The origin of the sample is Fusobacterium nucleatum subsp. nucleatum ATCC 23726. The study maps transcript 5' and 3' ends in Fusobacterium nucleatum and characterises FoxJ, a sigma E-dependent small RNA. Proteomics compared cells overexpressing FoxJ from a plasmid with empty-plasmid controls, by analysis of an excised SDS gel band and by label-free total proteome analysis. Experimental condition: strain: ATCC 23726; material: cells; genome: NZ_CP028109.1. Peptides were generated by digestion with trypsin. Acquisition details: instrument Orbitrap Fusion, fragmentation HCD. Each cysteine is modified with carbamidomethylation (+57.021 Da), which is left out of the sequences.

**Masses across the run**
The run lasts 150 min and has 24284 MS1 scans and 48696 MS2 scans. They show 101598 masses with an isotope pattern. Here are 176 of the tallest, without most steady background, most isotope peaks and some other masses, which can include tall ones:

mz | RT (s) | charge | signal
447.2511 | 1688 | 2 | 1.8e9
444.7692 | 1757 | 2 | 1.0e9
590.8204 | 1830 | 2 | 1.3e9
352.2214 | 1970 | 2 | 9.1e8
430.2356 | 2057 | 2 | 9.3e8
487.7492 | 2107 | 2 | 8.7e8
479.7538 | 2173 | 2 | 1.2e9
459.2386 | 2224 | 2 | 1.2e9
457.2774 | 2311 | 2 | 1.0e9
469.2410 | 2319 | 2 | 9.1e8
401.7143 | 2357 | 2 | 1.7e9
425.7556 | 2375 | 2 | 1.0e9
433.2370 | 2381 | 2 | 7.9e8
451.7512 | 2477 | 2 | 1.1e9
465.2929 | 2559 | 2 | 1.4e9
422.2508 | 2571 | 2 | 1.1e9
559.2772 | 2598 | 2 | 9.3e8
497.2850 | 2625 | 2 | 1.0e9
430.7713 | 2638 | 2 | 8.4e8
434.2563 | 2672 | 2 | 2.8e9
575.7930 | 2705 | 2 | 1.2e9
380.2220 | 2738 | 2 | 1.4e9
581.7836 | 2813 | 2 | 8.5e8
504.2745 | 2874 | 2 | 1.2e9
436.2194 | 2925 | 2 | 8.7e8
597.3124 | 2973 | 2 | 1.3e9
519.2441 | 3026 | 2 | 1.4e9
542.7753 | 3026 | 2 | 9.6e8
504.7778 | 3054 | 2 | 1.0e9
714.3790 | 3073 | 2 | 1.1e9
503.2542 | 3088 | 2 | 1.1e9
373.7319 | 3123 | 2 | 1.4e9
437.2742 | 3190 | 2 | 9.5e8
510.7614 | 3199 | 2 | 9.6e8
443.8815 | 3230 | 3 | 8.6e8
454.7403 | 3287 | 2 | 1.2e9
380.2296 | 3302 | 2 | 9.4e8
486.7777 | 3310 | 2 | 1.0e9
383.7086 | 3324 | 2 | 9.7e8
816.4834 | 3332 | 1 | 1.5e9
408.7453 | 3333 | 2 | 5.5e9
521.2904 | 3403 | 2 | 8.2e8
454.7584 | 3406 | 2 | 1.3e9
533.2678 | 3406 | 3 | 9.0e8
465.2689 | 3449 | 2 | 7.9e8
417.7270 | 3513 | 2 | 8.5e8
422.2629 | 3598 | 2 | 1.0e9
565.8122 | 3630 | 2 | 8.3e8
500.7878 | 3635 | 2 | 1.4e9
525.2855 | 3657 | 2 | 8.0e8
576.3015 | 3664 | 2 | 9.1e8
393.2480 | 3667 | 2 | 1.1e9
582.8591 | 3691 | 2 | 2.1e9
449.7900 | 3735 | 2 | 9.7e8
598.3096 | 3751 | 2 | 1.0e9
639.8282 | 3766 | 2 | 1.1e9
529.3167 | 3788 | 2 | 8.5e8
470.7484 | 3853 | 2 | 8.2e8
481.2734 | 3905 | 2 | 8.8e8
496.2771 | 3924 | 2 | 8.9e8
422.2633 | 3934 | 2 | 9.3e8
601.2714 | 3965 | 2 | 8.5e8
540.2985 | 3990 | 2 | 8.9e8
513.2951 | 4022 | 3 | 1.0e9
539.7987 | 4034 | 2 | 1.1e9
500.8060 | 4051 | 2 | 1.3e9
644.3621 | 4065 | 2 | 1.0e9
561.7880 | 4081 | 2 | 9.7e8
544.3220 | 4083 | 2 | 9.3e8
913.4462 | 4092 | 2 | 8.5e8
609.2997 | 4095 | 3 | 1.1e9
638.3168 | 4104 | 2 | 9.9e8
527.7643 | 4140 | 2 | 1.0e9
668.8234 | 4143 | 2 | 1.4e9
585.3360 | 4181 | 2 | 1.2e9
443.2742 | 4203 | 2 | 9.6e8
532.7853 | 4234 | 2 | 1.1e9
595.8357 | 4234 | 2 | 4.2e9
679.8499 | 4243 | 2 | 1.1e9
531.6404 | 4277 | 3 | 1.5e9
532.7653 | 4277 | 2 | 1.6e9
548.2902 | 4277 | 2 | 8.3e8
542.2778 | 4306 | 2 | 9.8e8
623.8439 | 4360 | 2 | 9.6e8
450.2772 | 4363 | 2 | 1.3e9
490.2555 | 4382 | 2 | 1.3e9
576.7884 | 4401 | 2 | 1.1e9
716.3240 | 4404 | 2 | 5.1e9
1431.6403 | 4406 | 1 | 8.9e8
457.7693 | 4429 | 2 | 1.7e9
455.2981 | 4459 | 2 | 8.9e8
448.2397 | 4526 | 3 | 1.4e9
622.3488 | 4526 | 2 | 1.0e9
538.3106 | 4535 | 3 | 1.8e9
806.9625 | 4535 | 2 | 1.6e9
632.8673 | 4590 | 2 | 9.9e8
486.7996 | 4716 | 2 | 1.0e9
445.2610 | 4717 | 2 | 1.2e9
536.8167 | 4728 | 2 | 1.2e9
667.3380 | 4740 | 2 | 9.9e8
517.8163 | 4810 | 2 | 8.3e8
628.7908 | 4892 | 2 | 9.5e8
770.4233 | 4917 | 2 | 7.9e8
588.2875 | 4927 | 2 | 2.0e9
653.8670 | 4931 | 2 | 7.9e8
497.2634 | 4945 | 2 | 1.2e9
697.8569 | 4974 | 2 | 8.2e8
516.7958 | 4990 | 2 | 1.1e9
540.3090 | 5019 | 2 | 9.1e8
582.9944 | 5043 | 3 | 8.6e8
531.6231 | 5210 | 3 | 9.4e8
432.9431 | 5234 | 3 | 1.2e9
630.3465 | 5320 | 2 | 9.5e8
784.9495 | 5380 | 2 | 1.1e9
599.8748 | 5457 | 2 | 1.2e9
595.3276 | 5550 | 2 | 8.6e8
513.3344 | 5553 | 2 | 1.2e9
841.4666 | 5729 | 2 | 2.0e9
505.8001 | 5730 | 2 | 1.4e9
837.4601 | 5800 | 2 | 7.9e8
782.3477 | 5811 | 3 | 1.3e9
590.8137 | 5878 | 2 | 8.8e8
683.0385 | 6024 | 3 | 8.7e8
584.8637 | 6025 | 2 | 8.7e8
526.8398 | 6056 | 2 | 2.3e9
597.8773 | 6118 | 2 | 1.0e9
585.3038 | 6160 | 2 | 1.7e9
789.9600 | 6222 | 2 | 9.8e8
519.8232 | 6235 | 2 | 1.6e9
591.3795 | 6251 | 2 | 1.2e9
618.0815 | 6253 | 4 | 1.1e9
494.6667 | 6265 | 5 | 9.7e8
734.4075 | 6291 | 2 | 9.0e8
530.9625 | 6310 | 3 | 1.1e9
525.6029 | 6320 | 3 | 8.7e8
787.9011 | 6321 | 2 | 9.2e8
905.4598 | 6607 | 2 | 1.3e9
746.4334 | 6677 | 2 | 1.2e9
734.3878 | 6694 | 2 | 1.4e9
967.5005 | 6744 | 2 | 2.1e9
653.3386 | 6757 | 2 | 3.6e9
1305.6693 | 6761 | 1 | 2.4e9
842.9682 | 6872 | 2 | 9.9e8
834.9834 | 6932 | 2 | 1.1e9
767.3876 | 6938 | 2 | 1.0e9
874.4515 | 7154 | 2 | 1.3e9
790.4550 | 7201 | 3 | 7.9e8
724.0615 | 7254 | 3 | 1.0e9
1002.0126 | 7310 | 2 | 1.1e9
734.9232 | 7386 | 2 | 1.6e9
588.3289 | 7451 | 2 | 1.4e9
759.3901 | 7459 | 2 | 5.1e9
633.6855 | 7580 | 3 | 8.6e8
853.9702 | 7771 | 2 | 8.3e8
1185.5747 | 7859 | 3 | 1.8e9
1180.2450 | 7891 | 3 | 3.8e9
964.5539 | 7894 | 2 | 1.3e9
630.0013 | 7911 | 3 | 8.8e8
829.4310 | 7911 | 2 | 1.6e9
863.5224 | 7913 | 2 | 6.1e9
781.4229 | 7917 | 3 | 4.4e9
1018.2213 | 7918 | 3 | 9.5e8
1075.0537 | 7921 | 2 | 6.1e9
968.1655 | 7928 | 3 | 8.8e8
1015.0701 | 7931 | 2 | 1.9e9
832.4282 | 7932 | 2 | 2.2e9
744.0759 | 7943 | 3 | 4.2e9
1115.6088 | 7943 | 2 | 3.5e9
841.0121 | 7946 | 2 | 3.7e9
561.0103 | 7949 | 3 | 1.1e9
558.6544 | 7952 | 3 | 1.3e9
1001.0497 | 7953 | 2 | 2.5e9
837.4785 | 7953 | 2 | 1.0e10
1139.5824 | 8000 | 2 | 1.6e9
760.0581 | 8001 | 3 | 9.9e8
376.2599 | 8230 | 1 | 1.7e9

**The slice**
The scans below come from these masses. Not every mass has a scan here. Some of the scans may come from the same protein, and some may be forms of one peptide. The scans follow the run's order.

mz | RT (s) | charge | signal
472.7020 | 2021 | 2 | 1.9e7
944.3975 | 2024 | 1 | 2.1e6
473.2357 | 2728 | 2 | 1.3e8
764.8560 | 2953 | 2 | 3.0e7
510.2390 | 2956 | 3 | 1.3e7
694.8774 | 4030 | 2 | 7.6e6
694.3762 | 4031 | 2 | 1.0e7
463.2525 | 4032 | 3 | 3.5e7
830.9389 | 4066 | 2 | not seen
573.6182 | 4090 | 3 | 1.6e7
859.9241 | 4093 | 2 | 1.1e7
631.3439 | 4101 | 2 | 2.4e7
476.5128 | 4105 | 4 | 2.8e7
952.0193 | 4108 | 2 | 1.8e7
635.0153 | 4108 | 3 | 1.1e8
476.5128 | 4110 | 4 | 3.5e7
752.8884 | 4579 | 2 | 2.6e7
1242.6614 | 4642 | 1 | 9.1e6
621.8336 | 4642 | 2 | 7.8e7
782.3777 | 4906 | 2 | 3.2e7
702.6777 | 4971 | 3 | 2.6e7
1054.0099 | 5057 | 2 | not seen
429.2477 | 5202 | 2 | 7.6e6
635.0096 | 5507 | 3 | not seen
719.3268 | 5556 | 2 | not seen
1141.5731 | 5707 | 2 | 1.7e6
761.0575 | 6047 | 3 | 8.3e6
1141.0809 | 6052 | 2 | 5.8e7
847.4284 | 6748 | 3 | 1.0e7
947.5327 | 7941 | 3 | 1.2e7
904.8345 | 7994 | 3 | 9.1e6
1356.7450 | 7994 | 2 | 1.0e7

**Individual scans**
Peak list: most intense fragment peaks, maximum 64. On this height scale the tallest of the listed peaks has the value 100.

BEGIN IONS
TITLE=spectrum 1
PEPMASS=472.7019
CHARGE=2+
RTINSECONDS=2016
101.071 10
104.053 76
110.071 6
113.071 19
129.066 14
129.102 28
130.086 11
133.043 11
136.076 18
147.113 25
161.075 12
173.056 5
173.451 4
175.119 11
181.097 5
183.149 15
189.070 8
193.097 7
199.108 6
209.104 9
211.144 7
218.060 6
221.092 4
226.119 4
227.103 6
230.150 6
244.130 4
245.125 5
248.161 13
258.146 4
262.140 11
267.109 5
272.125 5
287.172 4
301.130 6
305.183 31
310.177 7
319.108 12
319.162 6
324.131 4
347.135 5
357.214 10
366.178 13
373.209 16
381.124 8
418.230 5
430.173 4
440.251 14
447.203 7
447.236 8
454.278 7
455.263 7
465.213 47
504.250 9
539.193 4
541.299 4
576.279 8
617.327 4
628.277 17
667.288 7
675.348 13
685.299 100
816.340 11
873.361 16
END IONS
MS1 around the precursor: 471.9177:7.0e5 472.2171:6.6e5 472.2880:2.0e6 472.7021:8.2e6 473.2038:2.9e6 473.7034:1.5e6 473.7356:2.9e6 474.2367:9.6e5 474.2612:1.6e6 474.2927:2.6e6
Match: AGMGYCGTK 0.99
Ion assignments:
* 147.113 = y1
* 248.161 = y2
* 305.183 = y3
* 465.213 = y4
* 628.277 = y5
* 685.299 = y6
* 816.340 = y7
* 873.361 = y8
* 129.066 = b2
* 129.102 = y1-H2O
* 130.086 = y1-NH3
* 230.150 = y2-H2O
* 287.172 = y3-H2O
* 447.203 = y4-H2O
* 667.288 = y6-H2O
* 101.071 = a2
* 161.075 = internal GM-CO
* 189.070 = internal GM
* 193.097 = internal GY-CO
* 218.060 = internal CG
* 221.092 = internal GY
* 319.108 = internal CGT
* 381.124 = internal GYC
* 104.053 = imm(M)
* 133.043 = imm(C(cam))
* 136.076 = imm(Y)

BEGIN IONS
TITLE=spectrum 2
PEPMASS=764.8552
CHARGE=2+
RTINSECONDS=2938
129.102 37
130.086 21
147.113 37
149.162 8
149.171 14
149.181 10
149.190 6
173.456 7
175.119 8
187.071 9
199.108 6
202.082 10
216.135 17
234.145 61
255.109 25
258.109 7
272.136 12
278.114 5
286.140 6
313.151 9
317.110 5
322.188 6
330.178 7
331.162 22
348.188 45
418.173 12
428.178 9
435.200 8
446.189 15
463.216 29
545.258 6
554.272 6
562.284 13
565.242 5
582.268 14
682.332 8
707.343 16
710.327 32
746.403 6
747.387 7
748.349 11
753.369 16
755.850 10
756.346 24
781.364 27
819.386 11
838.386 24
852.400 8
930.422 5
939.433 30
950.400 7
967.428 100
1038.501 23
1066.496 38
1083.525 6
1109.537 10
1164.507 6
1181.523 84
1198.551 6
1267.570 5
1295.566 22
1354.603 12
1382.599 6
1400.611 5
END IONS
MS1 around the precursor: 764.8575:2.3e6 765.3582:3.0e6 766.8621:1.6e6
Match: DRYFQAGEVDNSK 0.99
Ion assignments:
* 147.113 = y1
* 234.145 = y2
* 348.188 = y3
* 463.216 = y4
* 562.284 = y5
* 748.349 = y7
* 819.386 = y8
* 707.343 = y12++
* 272.136 = b2
* 435.200 = b3
* 582.268 = b4
* 710.327 = b5
* 781.364 = b6
* 838.386 = b7
* 967.428 = b8
* 1066.496 = b9
* 1181.523 = b10
* 1295.566 = b11
* 1382.599 = b12
* 129.102 = y1-H2O
* 130.086 = y1-NH3
* 216.135 = y2-H2O
* 330.178 = y3-H2O
* 331.162 = y3-NH3
* 446.189 = y4-NH3
* 545.258 = y5-NH3
* 930.422 = y9-NH3
* 255.109 = b2-NH3
* 418.173 = b3-NH3
* 565.242 = b4-NH3
* 950.400 = b8-NH3
* 1164.507 = b10-NH3
* 554.272 = a4
* 682.332 = a5
* 753.369 = a6
* 939.433 = a8
* 1038.501 = a9
* 1267.570 = a11
* 1354.603 = a12
* 755.850 = prec-H2O++
* 756.346 = prec-NH3++
* 187.071 = internal GE
* 202.082 = internal NS
* 258.109 = internal AGE
* 286.140 = internal GEV
* 317.110 = internal DNS

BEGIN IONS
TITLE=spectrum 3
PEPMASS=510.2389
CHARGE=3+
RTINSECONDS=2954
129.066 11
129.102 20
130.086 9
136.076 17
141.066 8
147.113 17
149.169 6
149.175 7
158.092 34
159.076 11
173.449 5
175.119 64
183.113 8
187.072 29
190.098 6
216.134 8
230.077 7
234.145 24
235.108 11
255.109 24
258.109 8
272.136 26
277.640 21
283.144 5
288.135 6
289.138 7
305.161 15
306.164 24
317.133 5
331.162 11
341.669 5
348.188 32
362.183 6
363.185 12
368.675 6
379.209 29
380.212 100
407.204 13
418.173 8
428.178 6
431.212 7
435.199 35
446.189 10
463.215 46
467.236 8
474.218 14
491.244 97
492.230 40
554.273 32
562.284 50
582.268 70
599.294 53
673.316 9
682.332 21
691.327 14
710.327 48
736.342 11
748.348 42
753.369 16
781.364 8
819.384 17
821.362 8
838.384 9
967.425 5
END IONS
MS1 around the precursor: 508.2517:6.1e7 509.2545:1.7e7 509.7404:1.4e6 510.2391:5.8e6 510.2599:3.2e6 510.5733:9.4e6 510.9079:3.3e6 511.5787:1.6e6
Same neutral mass as scan 2, in a different charge state and at about the same time. The peaks in common include that scan's b8, y1, y2, y3, y4, y5, y7 and y8.
Match: DRYFQAGEVDNSK 0.99
Ion assignments:
* 147.113 = y1
* 234.145 = y2
* 348.188 = y3
* 463.215 = y4
* 562.284 = y5
* 691.327 = y6
* 748.348 = y7
* 819.384 = y8
* 272.136 = b2
* 435.199 = b3
* 582.268 = b4
* 710.327 = b5
* 781.364 = b6
* 838.384 = b7
* 967.425 = b8
* 129.102 = y1-H2O
* 130.086 = y1-NH3
* 216.134 = y2-H2O
* 331.162 = y3-NH3
* 446.189 = y4-NH3
* 673.316 = y6-H2O
* 255.109 = b2-NH3
* 418.173 = b3-NH3
* 821.362 = b7-NH3
* 407.204 = a3
* 554.273 = a4
* 682.332 = a5
* 753.369 = a6
* 129.066 = internal AG
* 159.076 = internal GE-CO
* 187.072 = internal GE
* 230.077 = internal DN
* 258.109 = internal AGE
* 136.076 = imm(Y)

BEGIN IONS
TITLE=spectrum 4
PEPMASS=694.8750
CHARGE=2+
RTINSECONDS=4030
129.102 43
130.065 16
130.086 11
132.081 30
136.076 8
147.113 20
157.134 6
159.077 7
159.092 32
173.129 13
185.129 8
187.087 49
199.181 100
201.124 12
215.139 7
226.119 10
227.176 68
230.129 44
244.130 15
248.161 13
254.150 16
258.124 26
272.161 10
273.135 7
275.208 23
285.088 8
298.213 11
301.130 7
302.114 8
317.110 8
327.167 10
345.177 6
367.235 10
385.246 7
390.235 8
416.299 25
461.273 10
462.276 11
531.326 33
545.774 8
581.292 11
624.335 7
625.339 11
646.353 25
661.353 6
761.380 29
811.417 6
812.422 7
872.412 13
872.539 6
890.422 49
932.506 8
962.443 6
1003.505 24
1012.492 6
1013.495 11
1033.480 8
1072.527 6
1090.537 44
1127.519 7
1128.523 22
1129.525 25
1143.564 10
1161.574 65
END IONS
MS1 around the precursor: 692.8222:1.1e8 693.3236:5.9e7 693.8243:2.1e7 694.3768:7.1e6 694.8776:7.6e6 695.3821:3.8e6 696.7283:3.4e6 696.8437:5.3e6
Match: LLASLEDDDRLK isolated at M+1 0.99
Ion assignments:
* 147.113 = y1
* 416.299 = y3
* 531.326 = y4
* 646.353 = y5
* 761.380 = y6
* 890.422 = y7
* 1003.505 = y8
* 1090.537 = y9
* 545.774 = y9++
* 1161.574 = y10
* 581.292 = y10++
* 227.176 = b2
* 298.213 = b3
* 385.246 = b4
* 129.102 = y1-H2O
* 130.086 = y1-NH3
* 872.412 = y7-H2O
* 1072.527 = y9-H2O
* 1143.564 = y10-H2O
* 367.235 = b4-H2O
* 199.181 = a2
* 157.134 = internal LA-CO
* 159.077 = internal AS
* 173.129 = internal SL-CO
* 185.129 = internal LA
* 201.124 = internal SL
* 254.150 = internal LAS-H2O
* 272.161 = internal LAS

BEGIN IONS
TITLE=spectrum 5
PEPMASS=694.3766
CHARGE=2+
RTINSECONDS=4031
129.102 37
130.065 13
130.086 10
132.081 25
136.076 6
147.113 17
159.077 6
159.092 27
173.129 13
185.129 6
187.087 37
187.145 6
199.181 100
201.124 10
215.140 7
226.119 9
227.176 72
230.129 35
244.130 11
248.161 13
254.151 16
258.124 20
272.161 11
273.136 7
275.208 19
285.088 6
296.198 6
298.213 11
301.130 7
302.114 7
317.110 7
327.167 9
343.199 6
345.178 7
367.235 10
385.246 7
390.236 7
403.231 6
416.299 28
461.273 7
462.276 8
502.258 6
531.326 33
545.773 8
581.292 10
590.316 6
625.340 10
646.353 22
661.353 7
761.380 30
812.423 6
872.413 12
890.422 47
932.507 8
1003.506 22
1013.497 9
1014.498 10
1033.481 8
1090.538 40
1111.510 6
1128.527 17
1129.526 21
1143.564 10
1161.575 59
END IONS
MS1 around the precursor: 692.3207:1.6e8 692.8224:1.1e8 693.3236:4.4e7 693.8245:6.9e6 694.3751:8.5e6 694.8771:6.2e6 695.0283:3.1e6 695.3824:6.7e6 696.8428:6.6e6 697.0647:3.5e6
Match: LLASLEDDDRLK 0.99
Ion assignments:
* 147.113 = y1
* 416.299 = y3
* 531.326 = y4
* 646.353 = y5
* 761.380 = y6
* 890.422 = y7
* 1003.506 = y8
* 502.258 = y8++
* 1090.538 = y9
* 545.773 = y9++
* 1161.575 = y10
* 581.292 = y10++
* 227.176 = b2
* 298.213 = b3
* 385.246 = b4
* 129.102 = y1-H2O
* 130.086 = y1-NH3
* 872.413 = y7-H2O
* 1143.564 = y10-H2O
* 367.235 = b4-H2O
* 199.181 = a2
* 159.077 = internal AS
* 173.129 = internal SL-CO
* 185.129 = internal LA
* 201.124 = internal SL
* 254.151 = internal LAS-H2O
* 272.161 = internal LAS

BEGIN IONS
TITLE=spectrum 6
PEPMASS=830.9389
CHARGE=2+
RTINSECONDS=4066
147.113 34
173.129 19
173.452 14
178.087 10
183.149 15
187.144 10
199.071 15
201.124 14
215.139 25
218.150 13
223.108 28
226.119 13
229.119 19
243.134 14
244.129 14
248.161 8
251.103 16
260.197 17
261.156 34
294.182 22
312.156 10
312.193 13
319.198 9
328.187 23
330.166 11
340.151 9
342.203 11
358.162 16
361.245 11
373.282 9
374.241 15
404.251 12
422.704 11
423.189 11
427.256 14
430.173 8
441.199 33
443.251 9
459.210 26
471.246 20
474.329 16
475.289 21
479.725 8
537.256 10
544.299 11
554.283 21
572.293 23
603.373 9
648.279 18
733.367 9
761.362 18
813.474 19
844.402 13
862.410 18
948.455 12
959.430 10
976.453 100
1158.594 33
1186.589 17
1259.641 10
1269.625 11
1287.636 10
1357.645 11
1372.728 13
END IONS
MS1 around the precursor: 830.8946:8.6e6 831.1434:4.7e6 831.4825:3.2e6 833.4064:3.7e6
Match: RSESGMITNPITLNK 0.99
Ion assignments:
* 147.113 = y1
* 261.156 = y2
* 374.241 = y3
* 475.289 = y4
* 648.279 = b6
* 761.362 = b7
* 862.410 = b8
* 976.453 = b9
* 537.256 = b10++
* 1186.589 = b11
* 1287.636 = b12
* 244.129 = y2-NH3
* 844.402 = b8-H2O
* 422.704 = b8-H2O++
* 959.430 = b9-NH3
* 479.725 = b9-H2O++
* 1269.625 = b12-H2O
* 733.367 = a7
* 948.455 = a9
* 1158.594 = a11
* 1259.641 = a12
* 294.182 = internal PIT-H2O
* 312.193 = internal PIT

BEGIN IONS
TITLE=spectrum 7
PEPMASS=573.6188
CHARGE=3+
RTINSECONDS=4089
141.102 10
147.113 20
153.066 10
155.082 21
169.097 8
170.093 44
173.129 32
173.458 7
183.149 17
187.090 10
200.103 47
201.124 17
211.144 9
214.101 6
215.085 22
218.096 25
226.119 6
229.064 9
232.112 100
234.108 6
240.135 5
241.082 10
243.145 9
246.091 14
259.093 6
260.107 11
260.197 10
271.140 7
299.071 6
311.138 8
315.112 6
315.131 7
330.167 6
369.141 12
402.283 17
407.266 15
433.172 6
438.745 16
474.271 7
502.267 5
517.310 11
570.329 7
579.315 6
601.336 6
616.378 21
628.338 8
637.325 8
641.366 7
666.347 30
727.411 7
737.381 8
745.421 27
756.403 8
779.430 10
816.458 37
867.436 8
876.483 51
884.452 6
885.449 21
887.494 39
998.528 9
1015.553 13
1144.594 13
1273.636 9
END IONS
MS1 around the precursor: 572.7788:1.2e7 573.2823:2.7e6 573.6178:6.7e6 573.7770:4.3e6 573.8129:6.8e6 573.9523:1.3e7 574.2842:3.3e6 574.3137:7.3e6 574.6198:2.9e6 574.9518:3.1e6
Match: NMSIEEQAAEVDRVK 0.99
Ion assignments:
* 147.113 = y1
* 402.283 = y3
* 517.310 = y4
* 616.378 = y5
* 745.421 = y6
* 816.458 = y7
* 887.494 = y8
* 1015.553 = y9
* 1144.594 = y10
* 1273.636 = y11
* 637.325 = y11++
* 737.381 = y13++
* 246.091 = b2
* 727.411 = y6-H2O
* 998.528 = y9-NH3
* 229.064 = b2-NH3
* 315.112 = b3-H2O
* 218.096 = a2
* 271.140 = internal QAA
* 330.167 = internal SIE
Probably co-isolated: CVENAYFIK, charge 2, m/z 572.28; its peaks: b2 260.107, y2 260.197, y3 407.266, y4 570.329, y5 641.366, y7 884.452

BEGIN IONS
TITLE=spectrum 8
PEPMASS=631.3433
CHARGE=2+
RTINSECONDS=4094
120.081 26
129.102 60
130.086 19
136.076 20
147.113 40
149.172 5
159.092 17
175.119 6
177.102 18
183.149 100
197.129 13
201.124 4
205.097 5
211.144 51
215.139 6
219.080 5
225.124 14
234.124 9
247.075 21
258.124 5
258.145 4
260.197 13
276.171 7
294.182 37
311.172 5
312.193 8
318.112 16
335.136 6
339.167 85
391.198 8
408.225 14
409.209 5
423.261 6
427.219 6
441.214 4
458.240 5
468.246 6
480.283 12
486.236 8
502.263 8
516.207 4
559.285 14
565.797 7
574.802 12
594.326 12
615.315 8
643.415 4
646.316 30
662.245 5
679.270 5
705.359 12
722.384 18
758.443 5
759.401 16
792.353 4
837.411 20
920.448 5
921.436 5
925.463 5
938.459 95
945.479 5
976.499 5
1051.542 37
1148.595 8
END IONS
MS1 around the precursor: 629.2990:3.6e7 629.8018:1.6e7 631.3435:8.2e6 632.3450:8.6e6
Match: LPITDQNGYLK 0.99
Ion assignments:
* 147.113 = y1
* 260.197 = y2
* 423.261 = y3
* 480.283 = y4
* 594.326 = y5
* 722.384 = y6
* 837.411 = y7
* 938.459 = y8
* 1051.542 = y9
* 1148.595 = y10
* 574.802 = y10++
* 211.144 = b2
* 129.102 = y1-H2O
* 130.086 = y1-NH3
* 705.359 = y6-NH3
* 920.448 = y8-H2O
* 921.436 = y8-NH3
* 565.797 = y10-H2O++
* 183.149 = a2
* 197.129 = internal IT-H2O
* 215.139 = internal IT
* 294.182 = internal PIT-H2O
* 312.193 = internal PIT
* 335.136 = internal NGY
* 427.219 = internal PITD
* 136.076 = imm(Y)
Probably co-isolated: MDAWLSGPNGSK, charge 2, m/z 631.80; its peaks: b2 247.075, b3 318.112, y5 502.263, y6 559.285, y7 646.316, y8 759.401, y9 945.479

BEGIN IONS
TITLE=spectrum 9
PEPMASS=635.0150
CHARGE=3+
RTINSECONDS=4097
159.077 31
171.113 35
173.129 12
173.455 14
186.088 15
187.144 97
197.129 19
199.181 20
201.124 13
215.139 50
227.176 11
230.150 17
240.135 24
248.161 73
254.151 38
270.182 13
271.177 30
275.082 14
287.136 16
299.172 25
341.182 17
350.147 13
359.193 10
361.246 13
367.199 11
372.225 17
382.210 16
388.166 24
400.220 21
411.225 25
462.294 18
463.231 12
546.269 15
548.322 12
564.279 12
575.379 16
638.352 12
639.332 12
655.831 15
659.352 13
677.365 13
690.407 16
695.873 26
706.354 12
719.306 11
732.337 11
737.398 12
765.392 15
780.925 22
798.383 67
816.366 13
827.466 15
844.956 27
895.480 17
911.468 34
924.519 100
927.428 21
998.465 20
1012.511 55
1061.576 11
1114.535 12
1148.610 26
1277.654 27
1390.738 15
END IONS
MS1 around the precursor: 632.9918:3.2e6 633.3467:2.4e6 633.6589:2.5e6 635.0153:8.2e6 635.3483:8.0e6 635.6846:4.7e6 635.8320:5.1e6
Match: ITGAGLIESHPHDITITK 0.99
Ion assignments:
* 248.161 = y2
* 361.246 = y3
* 462.294 = y4
* 575.379 = y5
* 690.407 = y6
* 827.466 = y7
* 924.519 = y8
* 1061.576 = y9
* 1148.610 = y10
* 1277.654 = y11
* 639.332 = y11++
* 1390.738 = y12
* 695.873 = y12++
* 780.925 = y14++
* 844.956 = y16++
* 895.480 = y17++
* 215.139 = b2
* 400.220 = b5
* 230.150 = y2-H2O
* 197.129 = b2-H2O
* 254.151 = b3-H2O
* 382.210 = b5-H2O
* 655.831 = b13-H2O++
* 187.144 = a2
* 372.225 = a5
* 171.113 = internal GL
* 186.088 = internal GAG
* 199.181 = internal LI-CO
* 227.176 = internal LI
* 287.136 = internal TGAG
* 299.172 = internal GAGL
* 350.147 = internal PHD
* 463.231 = internal PHDI
* 564.279 = internal PHDIT
* 677.365 = internal PHDITI
Probably co-isolated: GTVTICNIYTK, charge 2, m/z 635.33; its peaks: b2 159.077, b4 359.193, y3 411.225, y5 638.352, y6 798.383, y7 911.468, y8 1012.511

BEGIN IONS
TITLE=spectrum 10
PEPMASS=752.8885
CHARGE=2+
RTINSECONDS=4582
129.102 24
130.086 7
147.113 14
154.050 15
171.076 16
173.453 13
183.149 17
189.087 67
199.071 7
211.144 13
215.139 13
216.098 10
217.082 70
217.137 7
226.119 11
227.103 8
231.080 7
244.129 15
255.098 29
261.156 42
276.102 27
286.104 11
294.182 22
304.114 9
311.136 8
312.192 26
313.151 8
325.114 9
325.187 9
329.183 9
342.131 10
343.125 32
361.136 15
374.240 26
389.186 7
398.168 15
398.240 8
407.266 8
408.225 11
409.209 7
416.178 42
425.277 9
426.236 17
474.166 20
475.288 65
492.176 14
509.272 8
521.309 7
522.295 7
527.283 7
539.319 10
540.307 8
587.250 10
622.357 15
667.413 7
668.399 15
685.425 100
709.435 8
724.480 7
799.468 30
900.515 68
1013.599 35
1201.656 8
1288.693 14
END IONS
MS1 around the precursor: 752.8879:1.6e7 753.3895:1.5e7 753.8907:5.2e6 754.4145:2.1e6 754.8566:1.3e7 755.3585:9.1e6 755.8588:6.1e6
Relative to scan 6, this peptide measures about 156.10 Da lighter. Shared peaks include scan 6's y1, y2, y3 and y4. Shifted by that mass: that scan's b6 to 492.176 (b5 here).
Match: SESGMITNPITLNK 0.99
Ion assignments:
* 147.113 = y1
* 261.156 = y2
* 374.240 = y3
* 475.288 = y4
* 685.425 = y6
* 799.468 = y7
* 900.515 = y8
* 1013.599 = y9
* 1201.656 = y11
* 1288.693 = y12
* 217.082 = b2
* 304.114 = b3
* 361.136 = b4
* 492.176 = b5
* 129.102 = y1-H2O
* 130.086 = y1-NH3
* 244.129 = y2-NH3
* 667.413 = y6-H2O
* 668.399 = y6-NH3
* 199.071 = b2-H2O
* 286.104 = b3-H2O
* 343.125 = b4-H2O
* 474.166 = b5-H2O
* 587.250 = b6-H2O
* 189.087 = a2
* 183.149 = internal PI-CO
* 211.144 = internal PI
* 215.139 = internal IT
* 216.098 = internal TN
* 276.102 = internal SGM
* 294.182 = internal PIT-H2O
* 312.192 = internal PIT
* 313.151 = internal TNP
* 325.187 = internal NPI
* 329.183 = internal ITN
* 389.186 = internal SGMI
* 425.277 = internal PITL
* 426.236 = internal ITNP
* 539.319 = internal PITLN

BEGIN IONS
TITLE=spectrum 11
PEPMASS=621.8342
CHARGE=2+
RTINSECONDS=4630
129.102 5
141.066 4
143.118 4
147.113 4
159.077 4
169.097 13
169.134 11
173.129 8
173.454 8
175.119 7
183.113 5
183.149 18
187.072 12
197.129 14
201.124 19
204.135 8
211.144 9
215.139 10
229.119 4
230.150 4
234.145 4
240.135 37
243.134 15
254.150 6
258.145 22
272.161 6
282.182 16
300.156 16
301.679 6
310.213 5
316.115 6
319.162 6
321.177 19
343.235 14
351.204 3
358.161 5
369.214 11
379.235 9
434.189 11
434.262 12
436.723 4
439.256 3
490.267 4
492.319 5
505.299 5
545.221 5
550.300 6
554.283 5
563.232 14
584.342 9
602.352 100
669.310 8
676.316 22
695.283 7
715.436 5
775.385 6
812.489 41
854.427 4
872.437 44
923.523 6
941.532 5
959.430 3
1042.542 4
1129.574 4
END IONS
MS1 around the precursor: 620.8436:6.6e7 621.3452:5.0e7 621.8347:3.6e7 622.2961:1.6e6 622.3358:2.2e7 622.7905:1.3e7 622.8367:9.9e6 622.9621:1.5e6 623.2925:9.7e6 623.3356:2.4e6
Match: ISGLPVIEDDGK 0.99
Ion assignments:
* 147.113 = y1
* 204.135 = y2
* 319.162 = y3
* 434.189 = y4
* 563.232 = y5
* 676.316 = y6
* 775.385 = y7
* 872.437 = y8
* 436.723 = y8++
* 1042.542 = y10
* 1129.574 = y11
* 201.124 = b2
* 258.145 = b3
* 129.102 = y1-H2O
* 545.221 = y5-H2O
* 854.427 = y8-H2O
* 183.113 = b2-H2O
* 240.135 = b3-H2O
* 173.129 = a2
* 230.150 = a3
* 310.213 = internal LPV
* 358.161 = internal IED
* 439.256 = internal PVIE
* 554.283 = internal PVIED
* 669.310 = internal PVIEDD

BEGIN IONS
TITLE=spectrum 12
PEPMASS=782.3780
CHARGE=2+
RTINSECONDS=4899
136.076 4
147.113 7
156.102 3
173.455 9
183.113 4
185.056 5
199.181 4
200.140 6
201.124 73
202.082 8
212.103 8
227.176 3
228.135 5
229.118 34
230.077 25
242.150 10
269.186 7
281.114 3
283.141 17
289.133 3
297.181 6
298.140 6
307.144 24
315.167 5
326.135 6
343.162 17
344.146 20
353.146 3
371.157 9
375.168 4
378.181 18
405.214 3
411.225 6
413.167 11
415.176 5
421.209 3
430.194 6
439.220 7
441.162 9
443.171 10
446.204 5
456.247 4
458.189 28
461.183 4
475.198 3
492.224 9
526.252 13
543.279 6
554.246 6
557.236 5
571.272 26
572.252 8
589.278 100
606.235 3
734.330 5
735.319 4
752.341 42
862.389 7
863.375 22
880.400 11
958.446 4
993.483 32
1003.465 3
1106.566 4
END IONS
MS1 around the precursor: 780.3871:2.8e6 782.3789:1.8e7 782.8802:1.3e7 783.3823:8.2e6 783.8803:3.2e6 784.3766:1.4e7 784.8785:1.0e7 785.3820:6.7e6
Match: DIDNIIQYPNACK 0.99
Ion assignments:
* 147.113 = y1
* 307.144 = y2
* 378.181 = y3
* 492.224 = y4
* 589.278 = y5
* 752.341 = y6
* 880.400 = y7
* 993.483 = y8
* 1106.566 = y9
* 229.118 = b2
* 344.146 = b3
* 458.189 = b4
* 571.272 = b5
* 289.133 = y2-H2O
* 475.198 = y4-NH3
* 572.252 = y5-NH3
* 735.319 = y6-NH3
* 863.375 = y7-NH3
* 326.135 = b3-H2O
* 441.162 = b4-NH3
* 554.246 = b5-NH3
* 958.446 = b8-NH3
* 201.124 = a2
* 430.194 = a4
* 543.279 = a5
* 199.181 = internal II-CO
* 200.140 = internal NI-CO
* 202.082 = internal DN-CO
* 212.103 = internal PN
* 227.176 = internal II
* 228.135 = internal NI
* 230.077 = internal DN
* 242.150 = internal IQ
* 283.141 = internal PNA
* 343.162 = internal IDN
* 375.168 = internal YPN
* 405.214 = internal IQY
* 443.171 = internal PNAC
* 446.204 = internal YPNA
* 456.247 = internal IDNI
* 136.076 = imm(Y)

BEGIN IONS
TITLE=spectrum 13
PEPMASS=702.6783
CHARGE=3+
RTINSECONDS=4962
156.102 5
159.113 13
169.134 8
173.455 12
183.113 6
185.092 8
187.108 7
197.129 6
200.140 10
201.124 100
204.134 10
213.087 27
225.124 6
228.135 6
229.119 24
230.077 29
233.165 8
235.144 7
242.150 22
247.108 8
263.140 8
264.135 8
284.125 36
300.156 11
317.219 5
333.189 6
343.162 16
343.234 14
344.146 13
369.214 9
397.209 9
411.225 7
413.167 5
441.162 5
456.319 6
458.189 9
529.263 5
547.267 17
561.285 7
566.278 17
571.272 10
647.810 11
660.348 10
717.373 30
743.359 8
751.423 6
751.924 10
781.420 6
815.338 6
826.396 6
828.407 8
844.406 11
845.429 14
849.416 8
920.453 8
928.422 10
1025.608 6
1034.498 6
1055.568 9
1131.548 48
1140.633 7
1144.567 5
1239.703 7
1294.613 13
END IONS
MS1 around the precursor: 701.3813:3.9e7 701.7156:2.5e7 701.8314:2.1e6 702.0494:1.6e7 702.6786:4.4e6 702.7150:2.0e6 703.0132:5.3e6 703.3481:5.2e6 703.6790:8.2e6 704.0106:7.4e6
Relative to scan 12, the neutral mass is about 542.27 Da heavier. Shared peaks include scan 12's b2, b3, b4 and b5. Moved by the same mass: that scan's y2 to 849.416 (y7 here), y3 to 920.453 (y8 here), y4 to 1034.498 (y9 here), y5 to 1131.548 (y10 here), y6 to 1294.613 (y11 here).
Match: DIDNIIQYPNACKDELGK 0.99
Ion assignments:
* 204.134 = y2
* 317.219 = y3
* 159.113 = y3++
* 561.285 = y5
* 849.416 = y7
* 920.453 = y8
* 1034.498 = y9
* 1131.548 = y10
* 566.278 = y10++
* 1294.613 = y11
* 647.810 = y11++
* 229.119 = b2
* 344.146 = b3
* 458.189 = b4
* 571.272 = b5
* 187.108 = y2-NH3
* 441.162 = b4-NH3
* 201.124 = a2
* 300.156 = internal ELG
* 343.162 = internal IDN

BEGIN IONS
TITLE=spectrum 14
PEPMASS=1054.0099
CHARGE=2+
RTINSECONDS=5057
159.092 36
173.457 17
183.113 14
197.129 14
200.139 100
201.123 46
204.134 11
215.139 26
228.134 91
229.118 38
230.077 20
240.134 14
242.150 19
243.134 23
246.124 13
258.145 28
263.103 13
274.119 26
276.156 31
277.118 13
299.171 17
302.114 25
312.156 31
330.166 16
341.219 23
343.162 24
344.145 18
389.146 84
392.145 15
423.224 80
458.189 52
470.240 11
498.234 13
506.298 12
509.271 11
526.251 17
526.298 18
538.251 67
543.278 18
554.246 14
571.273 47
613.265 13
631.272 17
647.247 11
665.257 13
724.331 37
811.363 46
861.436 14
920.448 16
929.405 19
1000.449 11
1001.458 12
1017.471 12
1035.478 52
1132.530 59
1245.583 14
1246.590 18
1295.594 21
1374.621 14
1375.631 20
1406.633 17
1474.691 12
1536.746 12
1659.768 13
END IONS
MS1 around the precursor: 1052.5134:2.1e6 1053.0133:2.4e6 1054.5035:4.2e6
Against scan 13, this peptide measures about 0.99 Da heavier. Recurring here: scan 13's b2, b3, b4, b5, y2 and y8. Moved by the same mass: scan 13's y9 to 1035.478, y10 to 1132.530, y11 to 1295.594.
Match: DIDNIIQYPN[+0.9840]ACKDELGK 0.90
Ion assignments:
* 204.134 = y2
* 920.448 = y8
* 1035.478 = y9
* 1132.530 = y10
* 1295.594 = y11
* 1536.746 = y13
* 229.118 = b2
* 344.145 = b3
* 458.189 = b4
* 571.273 = b5
* 543.278 = y5-H2O
* 1017.471 = y9-H2O
* 1406.633 = y12-NH3
* 554.246 = b5-NH3
* 201.123 = a2
* 341.219 = internal NII
* 343.162 = internal IDN

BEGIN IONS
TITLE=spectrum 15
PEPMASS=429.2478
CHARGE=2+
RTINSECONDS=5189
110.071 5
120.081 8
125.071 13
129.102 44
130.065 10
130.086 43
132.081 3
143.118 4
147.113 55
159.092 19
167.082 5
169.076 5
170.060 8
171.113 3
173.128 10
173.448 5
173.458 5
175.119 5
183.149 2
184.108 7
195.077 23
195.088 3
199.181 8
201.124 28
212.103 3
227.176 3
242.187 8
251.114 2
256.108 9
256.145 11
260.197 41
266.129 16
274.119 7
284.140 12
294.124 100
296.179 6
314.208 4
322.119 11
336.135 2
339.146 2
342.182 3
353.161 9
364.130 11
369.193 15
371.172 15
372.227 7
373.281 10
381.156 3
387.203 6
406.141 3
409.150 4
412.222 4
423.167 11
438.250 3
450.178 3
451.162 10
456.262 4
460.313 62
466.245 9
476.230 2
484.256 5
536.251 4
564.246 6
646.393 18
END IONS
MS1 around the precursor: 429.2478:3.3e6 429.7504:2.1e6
Match: NPWSLLK 0.85; else NPWSILK 0.15
Leucine and isoleucine cannot be told apart here.
Ion assignments for the leading candidate:
* 147.113 = y1
* 260.197 = y2
* 373.281 = y3
* 460.313 = y4
* 646.393 = y5
* 372.227 = y6++
* 212.103 = b2
* 129.102 = y1-H2O
* 130.086 = y1-NH3
* 242.187 = y2-H2O
* 195.077 = b2-NH3
* 381.156 = b3-NH3
* 184.108 = a2
* 314.208 = internal SLL
* 353.161 = internal PWS-H2O
* 369.193 = internal WSL-H2O
* 371.172 = internal PWS
* 387.203 = internal WSL
* 484.256 = internal PWSL
* 159.092 = imm(W)

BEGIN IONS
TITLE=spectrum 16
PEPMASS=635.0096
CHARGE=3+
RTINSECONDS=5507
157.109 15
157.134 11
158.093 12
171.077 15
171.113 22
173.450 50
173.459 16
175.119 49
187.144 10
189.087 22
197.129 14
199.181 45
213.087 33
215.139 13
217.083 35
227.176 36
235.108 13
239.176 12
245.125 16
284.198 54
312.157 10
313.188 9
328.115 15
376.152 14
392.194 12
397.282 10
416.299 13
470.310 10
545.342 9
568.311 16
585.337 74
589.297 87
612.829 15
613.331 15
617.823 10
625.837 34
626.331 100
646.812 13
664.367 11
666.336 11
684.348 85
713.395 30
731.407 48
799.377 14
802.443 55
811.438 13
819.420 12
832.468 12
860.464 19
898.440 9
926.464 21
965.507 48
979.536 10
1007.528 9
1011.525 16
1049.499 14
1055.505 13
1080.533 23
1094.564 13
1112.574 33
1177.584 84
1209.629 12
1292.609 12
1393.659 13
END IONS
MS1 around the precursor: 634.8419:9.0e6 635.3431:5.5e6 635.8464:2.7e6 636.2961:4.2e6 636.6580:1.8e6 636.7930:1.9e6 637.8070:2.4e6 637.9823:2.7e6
Match: GLIILTDPDYAGEEIRK 0.99
Ion assignments:
* 416.299 = y3
* 545.342 = y4
* 731.407 = y6
* 802.443 = y7
* 965.507 = y8
* 1080.533 = y9
* 1177.584 = y10
* 589.297 = y10++
* 1292.609 = y11
* 646.812 = y11++
* 1393.659 = y12
* 171.113 = b2
* 284.198 = b3
* 397.282 = b4
* 713.395 = y6-H2O
* 328.115 = internal DPD
* 376.152 = internal PDY
Probably co-isolated: RTLVDQFFSR, charge 2, m/z 634.84; its peaks: y1 175.119, b4 470.310, b5 585.337, y5 684.348, y6 799.377, b7 860.464, y7 898.440, b8 1007.528, y8 1011.525, b9 1094.564, y9 1112.574

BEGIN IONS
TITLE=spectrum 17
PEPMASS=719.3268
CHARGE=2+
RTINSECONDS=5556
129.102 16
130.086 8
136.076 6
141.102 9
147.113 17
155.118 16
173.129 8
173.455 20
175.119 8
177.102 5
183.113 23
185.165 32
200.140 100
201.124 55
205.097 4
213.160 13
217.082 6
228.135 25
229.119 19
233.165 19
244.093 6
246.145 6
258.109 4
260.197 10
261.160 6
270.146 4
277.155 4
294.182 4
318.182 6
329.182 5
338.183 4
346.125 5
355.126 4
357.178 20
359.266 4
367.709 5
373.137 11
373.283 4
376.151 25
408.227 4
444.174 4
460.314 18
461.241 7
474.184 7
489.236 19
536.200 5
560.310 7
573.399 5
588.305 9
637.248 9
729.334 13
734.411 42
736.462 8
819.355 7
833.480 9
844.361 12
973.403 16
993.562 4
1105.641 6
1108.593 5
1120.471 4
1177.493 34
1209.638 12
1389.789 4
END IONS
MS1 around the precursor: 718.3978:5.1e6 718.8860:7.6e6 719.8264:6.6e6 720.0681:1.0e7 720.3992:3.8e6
Match: LFGFEDNNYYR 0.99
Ion assignments:
* 175.119 = y1
* 338.183 = y2
* 729.334 = y5
* 844.361 = y6
* 973.403 = y7
* 1120.471 = y8
* 1177.493 = y9
* 261.160 = b2
* 318.182 = b3
* 233.165 = a2
* 136.076 = imm(Y)
Probably co-isolated: NITDEQYISILK, charge 2, m/z 718.89; its peaks: y1 147.113, b2 228.135, y2 260.197, b3 329.182, y3 373.283, y4 460.314, y5 573.399, y6 736.462, y8 993.562, y9 1108.593, y10 1209.638

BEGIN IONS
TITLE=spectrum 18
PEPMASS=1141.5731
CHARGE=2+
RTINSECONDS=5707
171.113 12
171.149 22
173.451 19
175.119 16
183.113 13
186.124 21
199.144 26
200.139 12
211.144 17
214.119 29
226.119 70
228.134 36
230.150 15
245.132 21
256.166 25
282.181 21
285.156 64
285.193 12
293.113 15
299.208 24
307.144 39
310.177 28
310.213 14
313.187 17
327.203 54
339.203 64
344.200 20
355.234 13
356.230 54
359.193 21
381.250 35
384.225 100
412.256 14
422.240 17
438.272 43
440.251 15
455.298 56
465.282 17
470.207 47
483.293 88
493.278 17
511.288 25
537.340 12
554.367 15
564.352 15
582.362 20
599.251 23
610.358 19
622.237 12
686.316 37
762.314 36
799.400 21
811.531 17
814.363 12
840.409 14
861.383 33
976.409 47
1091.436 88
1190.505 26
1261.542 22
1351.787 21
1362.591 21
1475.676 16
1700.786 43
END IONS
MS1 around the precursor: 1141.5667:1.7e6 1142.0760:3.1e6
Match: VVAGVGVPQLTAVN[+0.9840]DVYEYCK 0.98
Ion assignments:
* 307.144 = y2
* 470.207 = y3
* 599.251 = y4
* 762.314 = y5
* 861.383 = y6
* 976.409 = y7
* 1091.436 = y8
* 1190.505 = y9
* 1261.542 = y10
* 1362.591 = y11
* 1475.676 = y12
* 1700.786 = y14
* 199.144 = b2
* 327.203 = b4
* 483.293 = b6
* 582.362 = b7
* 465.282 = b6-H2O
* 564.352 = b7-H2O
* 171.149 = a2
* 299.208 = a4
* 455.298 = a6
* 554.367 = a7
* 214.119 = internal GVG
* 228.134 = internal VAG
* 256.166 = internal VGV
* 285.156 = internal AGVG
* 313.187 = internal GVGV
* 339.203 = internal PQL
* 438.272 = internal VPQL
* 440.251 = internal PQLT
* 511.288 = internal PQLTA
* 610.358 = internal PQLTAV

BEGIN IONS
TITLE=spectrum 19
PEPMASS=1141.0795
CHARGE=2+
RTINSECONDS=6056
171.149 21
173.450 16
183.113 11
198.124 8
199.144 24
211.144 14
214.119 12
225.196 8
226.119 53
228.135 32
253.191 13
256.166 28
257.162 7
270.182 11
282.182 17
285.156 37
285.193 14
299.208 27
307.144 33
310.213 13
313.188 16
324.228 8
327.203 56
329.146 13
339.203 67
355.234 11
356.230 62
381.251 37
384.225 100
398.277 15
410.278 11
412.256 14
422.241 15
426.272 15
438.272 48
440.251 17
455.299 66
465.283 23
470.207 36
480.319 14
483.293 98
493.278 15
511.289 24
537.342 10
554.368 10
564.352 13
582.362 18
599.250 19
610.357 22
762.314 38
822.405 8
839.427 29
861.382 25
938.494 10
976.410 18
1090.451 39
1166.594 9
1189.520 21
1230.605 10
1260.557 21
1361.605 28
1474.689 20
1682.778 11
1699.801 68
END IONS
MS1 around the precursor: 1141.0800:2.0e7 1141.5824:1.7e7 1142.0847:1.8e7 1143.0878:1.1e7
Compared with scan 18, this peptide measures about 0.99 Da lighter. Recurring here: that scan's b6, b7, y2, y3, y4, y5, y6 and y7. Moved by the same mass: scan 18's y8 to 1090.451, y9 to 1189.520, y10 to 1260.557, y11 to 1361.605, y12 to 1474.689.
Match: VVAGVGVPQLTAVNDVYEYCK 0.99
Ion assignments:
* 307.144 = y2
* 470.207 = y3
* 599.250 = y4
* 762.314 = y5
* 861.382 = y6
* 976.410 = y7
* 1090.451 = y8
* 1189.520 = y9
* 1260.557 = y10
* 1361.605 = y11
* 1474.689 = y12
* 1699.801 = y14
* 199.144 = b2
* 270.182 = b3
* 327.203 = b4
* 426.272 = b5
* 483.293 = b6
* 582.362 = b7
* 1682.778 = y14-NH3
* 465.283 = b6-H2O
* 564.352 = b7-H2O
* 171.149 = a2
* 299.208 = a4
* 398.277 = a5
* 455.299 = a6
* 554.368 = a7
* 198.124 = internal PQ-CO
* 214.119 = internal VN
* 226.119 = internal PQ
* 228.135 = internal VAG
* 256.166 = internal VGV
* 285.156 = internal AVN
* 313.188 = internal GVGV
* 329.146 = internal VND
* 339.203 = internal PQL
* 438.272 = internal VPQL
* 440.251 = internal PQLT
* 511.289 = internal PQLTA
* 610.357 = internal PQLTAV

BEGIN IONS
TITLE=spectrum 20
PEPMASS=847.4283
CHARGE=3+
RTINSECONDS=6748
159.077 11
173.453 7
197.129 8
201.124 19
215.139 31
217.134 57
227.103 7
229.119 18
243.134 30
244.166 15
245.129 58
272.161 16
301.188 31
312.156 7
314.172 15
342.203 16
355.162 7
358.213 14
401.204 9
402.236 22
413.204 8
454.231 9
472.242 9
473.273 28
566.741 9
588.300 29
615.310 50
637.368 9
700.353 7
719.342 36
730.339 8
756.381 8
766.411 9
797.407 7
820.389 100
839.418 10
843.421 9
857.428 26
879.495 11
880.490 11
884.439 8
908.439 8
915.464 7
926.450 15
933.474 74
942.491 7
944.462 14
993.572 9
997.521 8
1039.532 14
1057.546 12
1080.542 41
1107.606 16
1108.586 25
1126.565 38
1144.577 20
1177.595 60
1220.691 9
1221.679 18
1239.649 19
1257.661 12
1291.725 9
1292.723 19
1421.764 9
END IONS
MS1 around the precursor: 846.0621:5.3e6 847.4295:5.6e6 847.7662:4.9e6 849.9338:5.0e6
Match: no reliable match

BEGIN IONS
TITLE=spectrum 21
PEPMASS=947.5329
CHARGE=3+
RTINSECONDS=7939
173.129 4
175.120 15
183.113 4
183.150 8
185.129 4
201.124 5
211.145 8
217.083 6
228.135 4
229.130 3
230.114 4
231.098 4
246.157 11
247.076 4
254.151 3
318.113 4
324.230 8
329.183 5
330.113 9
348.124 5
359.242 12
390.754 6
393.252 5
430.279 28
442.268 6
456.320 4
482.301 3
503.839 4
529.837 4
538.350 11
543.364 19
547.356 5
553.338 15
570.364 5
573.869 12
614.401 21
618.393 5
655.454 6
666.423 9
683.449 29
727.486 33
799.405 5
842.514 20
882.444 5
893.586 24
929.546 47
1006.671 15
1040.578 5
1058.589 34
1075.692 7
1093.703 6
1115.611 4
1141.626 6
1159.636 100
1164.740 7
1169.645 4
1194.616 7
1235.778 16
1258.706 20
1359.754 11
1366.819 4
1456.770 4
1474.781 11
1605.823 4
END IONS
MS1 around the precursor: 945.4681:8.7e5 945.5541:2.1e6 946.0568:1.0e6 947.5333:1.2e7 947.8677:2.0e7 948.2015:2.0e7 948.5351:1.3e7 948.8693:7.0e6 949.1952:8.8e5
Match: KITLNLPILSAAMDTVTESDLAIALAR 0.99
Ion assignments:
* 175.120 = y1
* 246.157 = y2
* 359.242 = y3
* 430.279 = y4
* 543.364 = y5
* 614.401 = y6
* 727.486 = y7
* 842.514 = y8
* 929.546 = y9
* 1058.589 = y10
* 1159.636 = y11
* 1258.706 = y12
* 1359.754 = y13
* 1474.781 = y14
* 1605.823 = y15
* 456.320 = b4
* 570.364 = b5
* 683.449 = b6
* 390.754 = b7++
* 893.586 = b8
* 1006.671 = b9
* 503.839 = b9++
* 1093.703 = b10
* 547.356 = b10++
* 1164.740 = b11
* 1235.778 = b12
* 618.393 = b12++
* 1366.819 = b13
* 229.130 = y2-NH3
* 1040.578 = y10-H2O
* 1141.626 = y11-H2O
* 1456.770 = y14-H2O
* 553.338 = b5-NH3
* 666.423 = b6-NH3
* 1075.692 = b10-H2O
* 538.350 = b10-H2O++
* 573.869 = b11-H2O++
* 655.454 = a6
* 173.129 = internal LS-CO
* 183.113 = internal LS-H2O
* 183.150 = internal LP-CO
* 185.129 = internal LA
* 201.124 = internal LS
* 211.145 = internal LP
* 217.083 = internal DT
* 228.135 = internal LN
* 230.114 = internal SAA
* 231.098 = internal TE
* 247.076 = internal MD
* 318.113 = internal AMD
* 324.230 = internal LPI
* 329.183 = internal TLN
* 330.113 = internal MDT-H2O
* 348.124 = internal MDT
* 442.268 = internal ITLN
* 482.301 = internal PILSA

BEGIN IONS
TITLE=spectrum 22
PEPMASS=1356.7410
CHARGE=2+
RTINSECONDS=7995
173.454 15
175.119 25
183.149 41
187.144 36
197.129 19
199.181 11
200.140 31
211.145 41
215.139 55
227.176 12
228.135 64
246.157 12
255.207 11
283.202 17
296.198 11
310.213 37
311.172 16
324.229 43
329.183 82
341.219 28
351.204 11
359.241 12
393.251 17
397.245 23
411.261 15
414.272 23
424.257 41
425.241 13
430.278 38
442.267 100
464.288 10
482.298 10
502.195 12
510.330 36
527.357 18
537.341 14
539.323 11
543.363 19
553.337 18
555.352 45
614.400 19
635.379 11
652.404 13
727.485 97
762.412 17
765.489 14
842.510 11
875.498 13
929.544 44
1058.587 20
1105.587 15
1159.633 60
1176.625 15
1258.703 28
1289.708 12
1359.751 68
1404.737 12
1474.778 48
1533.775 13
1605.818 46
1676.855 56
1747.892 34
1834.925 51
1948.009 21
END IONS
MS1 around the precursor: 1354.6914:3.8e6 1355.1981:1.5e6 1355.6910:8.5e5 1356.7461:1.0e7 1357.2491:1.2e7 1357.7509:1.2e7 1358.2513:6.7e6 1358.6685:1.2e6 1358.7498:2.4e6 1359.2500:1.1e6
Against scan 21, the neutral mass is about 128.11 Da lighter. The peaks in common include that scan's y8, y9, y10, y11, y12, y13, y14 and y15. Moved by the same mass: scan 21's b6 to 555.352 (b5 here), b8 to 765.489 (b7 here).
Match: ITLNLPILSAAMDTVTESDLAIALAR 0.99
Ion assignments:
* 175.119 = y1
* 246.157 = y2
* 359.241 = y3
* 430.278 = y4
* 543.363 = y5
* 614.400 = y6
* 727.485 = y7
* 842.510 = y8
* 929.544 = y9
* 1058.587 = y10
* 1159.633 = y11
* 1258.703 = y12
* 1359.751 = y13
* 1474.778 = y14
* 1605.818 = y15
* 1676.855 = y16
* 1747.892 = y17
* 1834.925 = y18
* 1948.009 = y19
* 215.139 = b2
* 442.267 = b4
* 555.352 = b5
* 652.404 = b6
* 765.489 = b7
* 197.129 = b2-H2O
* 310.213 = b3-H2O
* 424.257 = b4-H2O
* 425.241 = b4-NH3
* 537.341 = b5-H2O
* 635.379 = b6-NH3
* 187.144 = a2
* 414.272 = a4
* 527.357 = a5
* 183.149 = internal LP-CO
* 199.181 = internal IL-CO
* 200.140 = internal LN-CO
* 211.145 = internal LP
* 227.176 = internal IL
* 228.135 = internal LN
* 311.172 = internal TLN-H2O
* 324.229 = internal LPI
* 329.183 = internal TLN
* 341.219 = internal LNL
* 411.261 = internal PILS
* 482.298 = internal PILSA
* 553.337 = internal PILSAA

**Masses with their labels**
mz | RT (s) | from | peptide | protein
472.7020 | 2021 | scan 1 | AGMGYCGTK | guaB
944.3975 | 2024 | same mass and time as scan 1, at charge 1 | AGMGYCGTK | guaB
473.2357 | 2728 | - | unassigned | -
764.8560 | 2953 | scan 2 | DRYFQAGEVDNSK | guaB
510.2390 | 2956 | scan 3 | DRYFQAGEVDNSK | guaB
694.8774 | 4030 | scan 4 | LLASLEDDDRLK isolated at M+1 | DUF1788 domain-containing protein (D5RDN9)
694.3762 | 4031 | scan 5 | LLASLEDDDRLK | DUF1788 domain-containing protein (D5RDN9)
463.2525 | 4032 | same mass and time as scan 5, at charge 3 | LLASLEDDDRLK | DUF1788 domain-containing protein (D5RDN9)
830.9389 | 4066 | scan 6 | RSESGMITNPITLNK | guaB
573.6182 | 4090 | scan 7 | NMSIEEQAAEVDRVK | guaB
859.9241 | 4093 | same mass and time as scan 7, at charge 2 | NMSIEEQAAEVDRVK | guaB
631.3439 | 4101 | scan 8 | LPITDQNGYLK | guaB
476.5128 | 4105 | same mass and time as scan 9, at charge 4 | ITGAGLIESHPHDITITK | guaB
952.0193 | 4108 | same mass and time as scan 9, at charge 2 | ITGAGLIESHPHDITITK | guaB
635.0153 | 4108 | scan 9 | ITGAGLIESHPHDITITK | guaB
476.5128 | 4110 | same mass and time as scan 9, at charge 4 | ITGAGLIESHPHDITITK | guaB
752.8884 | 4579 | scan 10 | SESGMITNPITLNK | guaB
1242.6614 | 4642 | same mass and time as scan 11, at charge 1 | ISGLPVIEDDGK | guaB
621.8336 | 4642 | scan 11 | ISGLPVIEDDGK | guaB
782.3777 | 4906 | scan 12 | DIDNIIQYPNACK | guaB
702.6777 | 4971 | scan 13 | DIDNIIQYPNACKDELGK | guaB
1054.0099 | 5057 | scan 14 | DIDNIIQYPN[+0.9840]ACKDELGK | guaB
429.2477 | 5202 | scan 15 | NPWSLLK | Transporter, dicarboxylate/amino acid:cation Na+/H+ symporter family protein (D5RCE8)
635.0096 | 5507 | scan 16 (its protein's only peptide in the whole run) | GLIILTDPDYAGEEIRK | rnmV (rests on one peptide)
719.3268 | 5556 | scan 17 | LFGFEDNNYYR | DUF1788 domain-containing protein (D5RDN9)
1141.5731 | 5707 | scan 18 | VVAGVGVPQLTAVN[+0.9840]DVYEYCK | guaB
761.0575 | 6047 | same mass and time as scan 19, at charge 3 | VVAGVGVPQLTAVNDVYEYCK | guaB
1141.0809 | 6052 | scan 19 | VVAGVGVPQLTAVNDVYEYCK | guaB
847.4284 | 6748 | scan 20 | unassigned | -
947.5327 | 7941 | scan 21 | KITLNLPILSAAMDTVTESDLAIALAR | guaB
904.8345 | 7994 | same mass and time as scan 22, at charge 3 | ITLNLPILSAAMDTVTESDLAIALAR | guaB
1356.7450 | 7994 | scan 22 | ITLNLPILSAAMDTVTESDLAIALAR | guaB

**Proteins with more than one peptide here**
- Scans 1, 2, 3, 6, 7, 8, 9, 10, 11, 12, 13, 14, 18, 19, 21 and 22: 13 peptides of Inosine-5'-monophosphate dehydrogenase (guaB, D5RBF8). These scans cover residues 38-64, 74-103, 119-130, 183-193, 200-217, 309-329, 400-412, 441-449 and 463-480 of its 487 residues.
- Scans 4, 5 and 17: 2 peptides of DUF1788 domain-containing protein (HMPREF0397_1324, D5RDN9). These scans cover residues 54-65 and 172-182 of its 186 residues.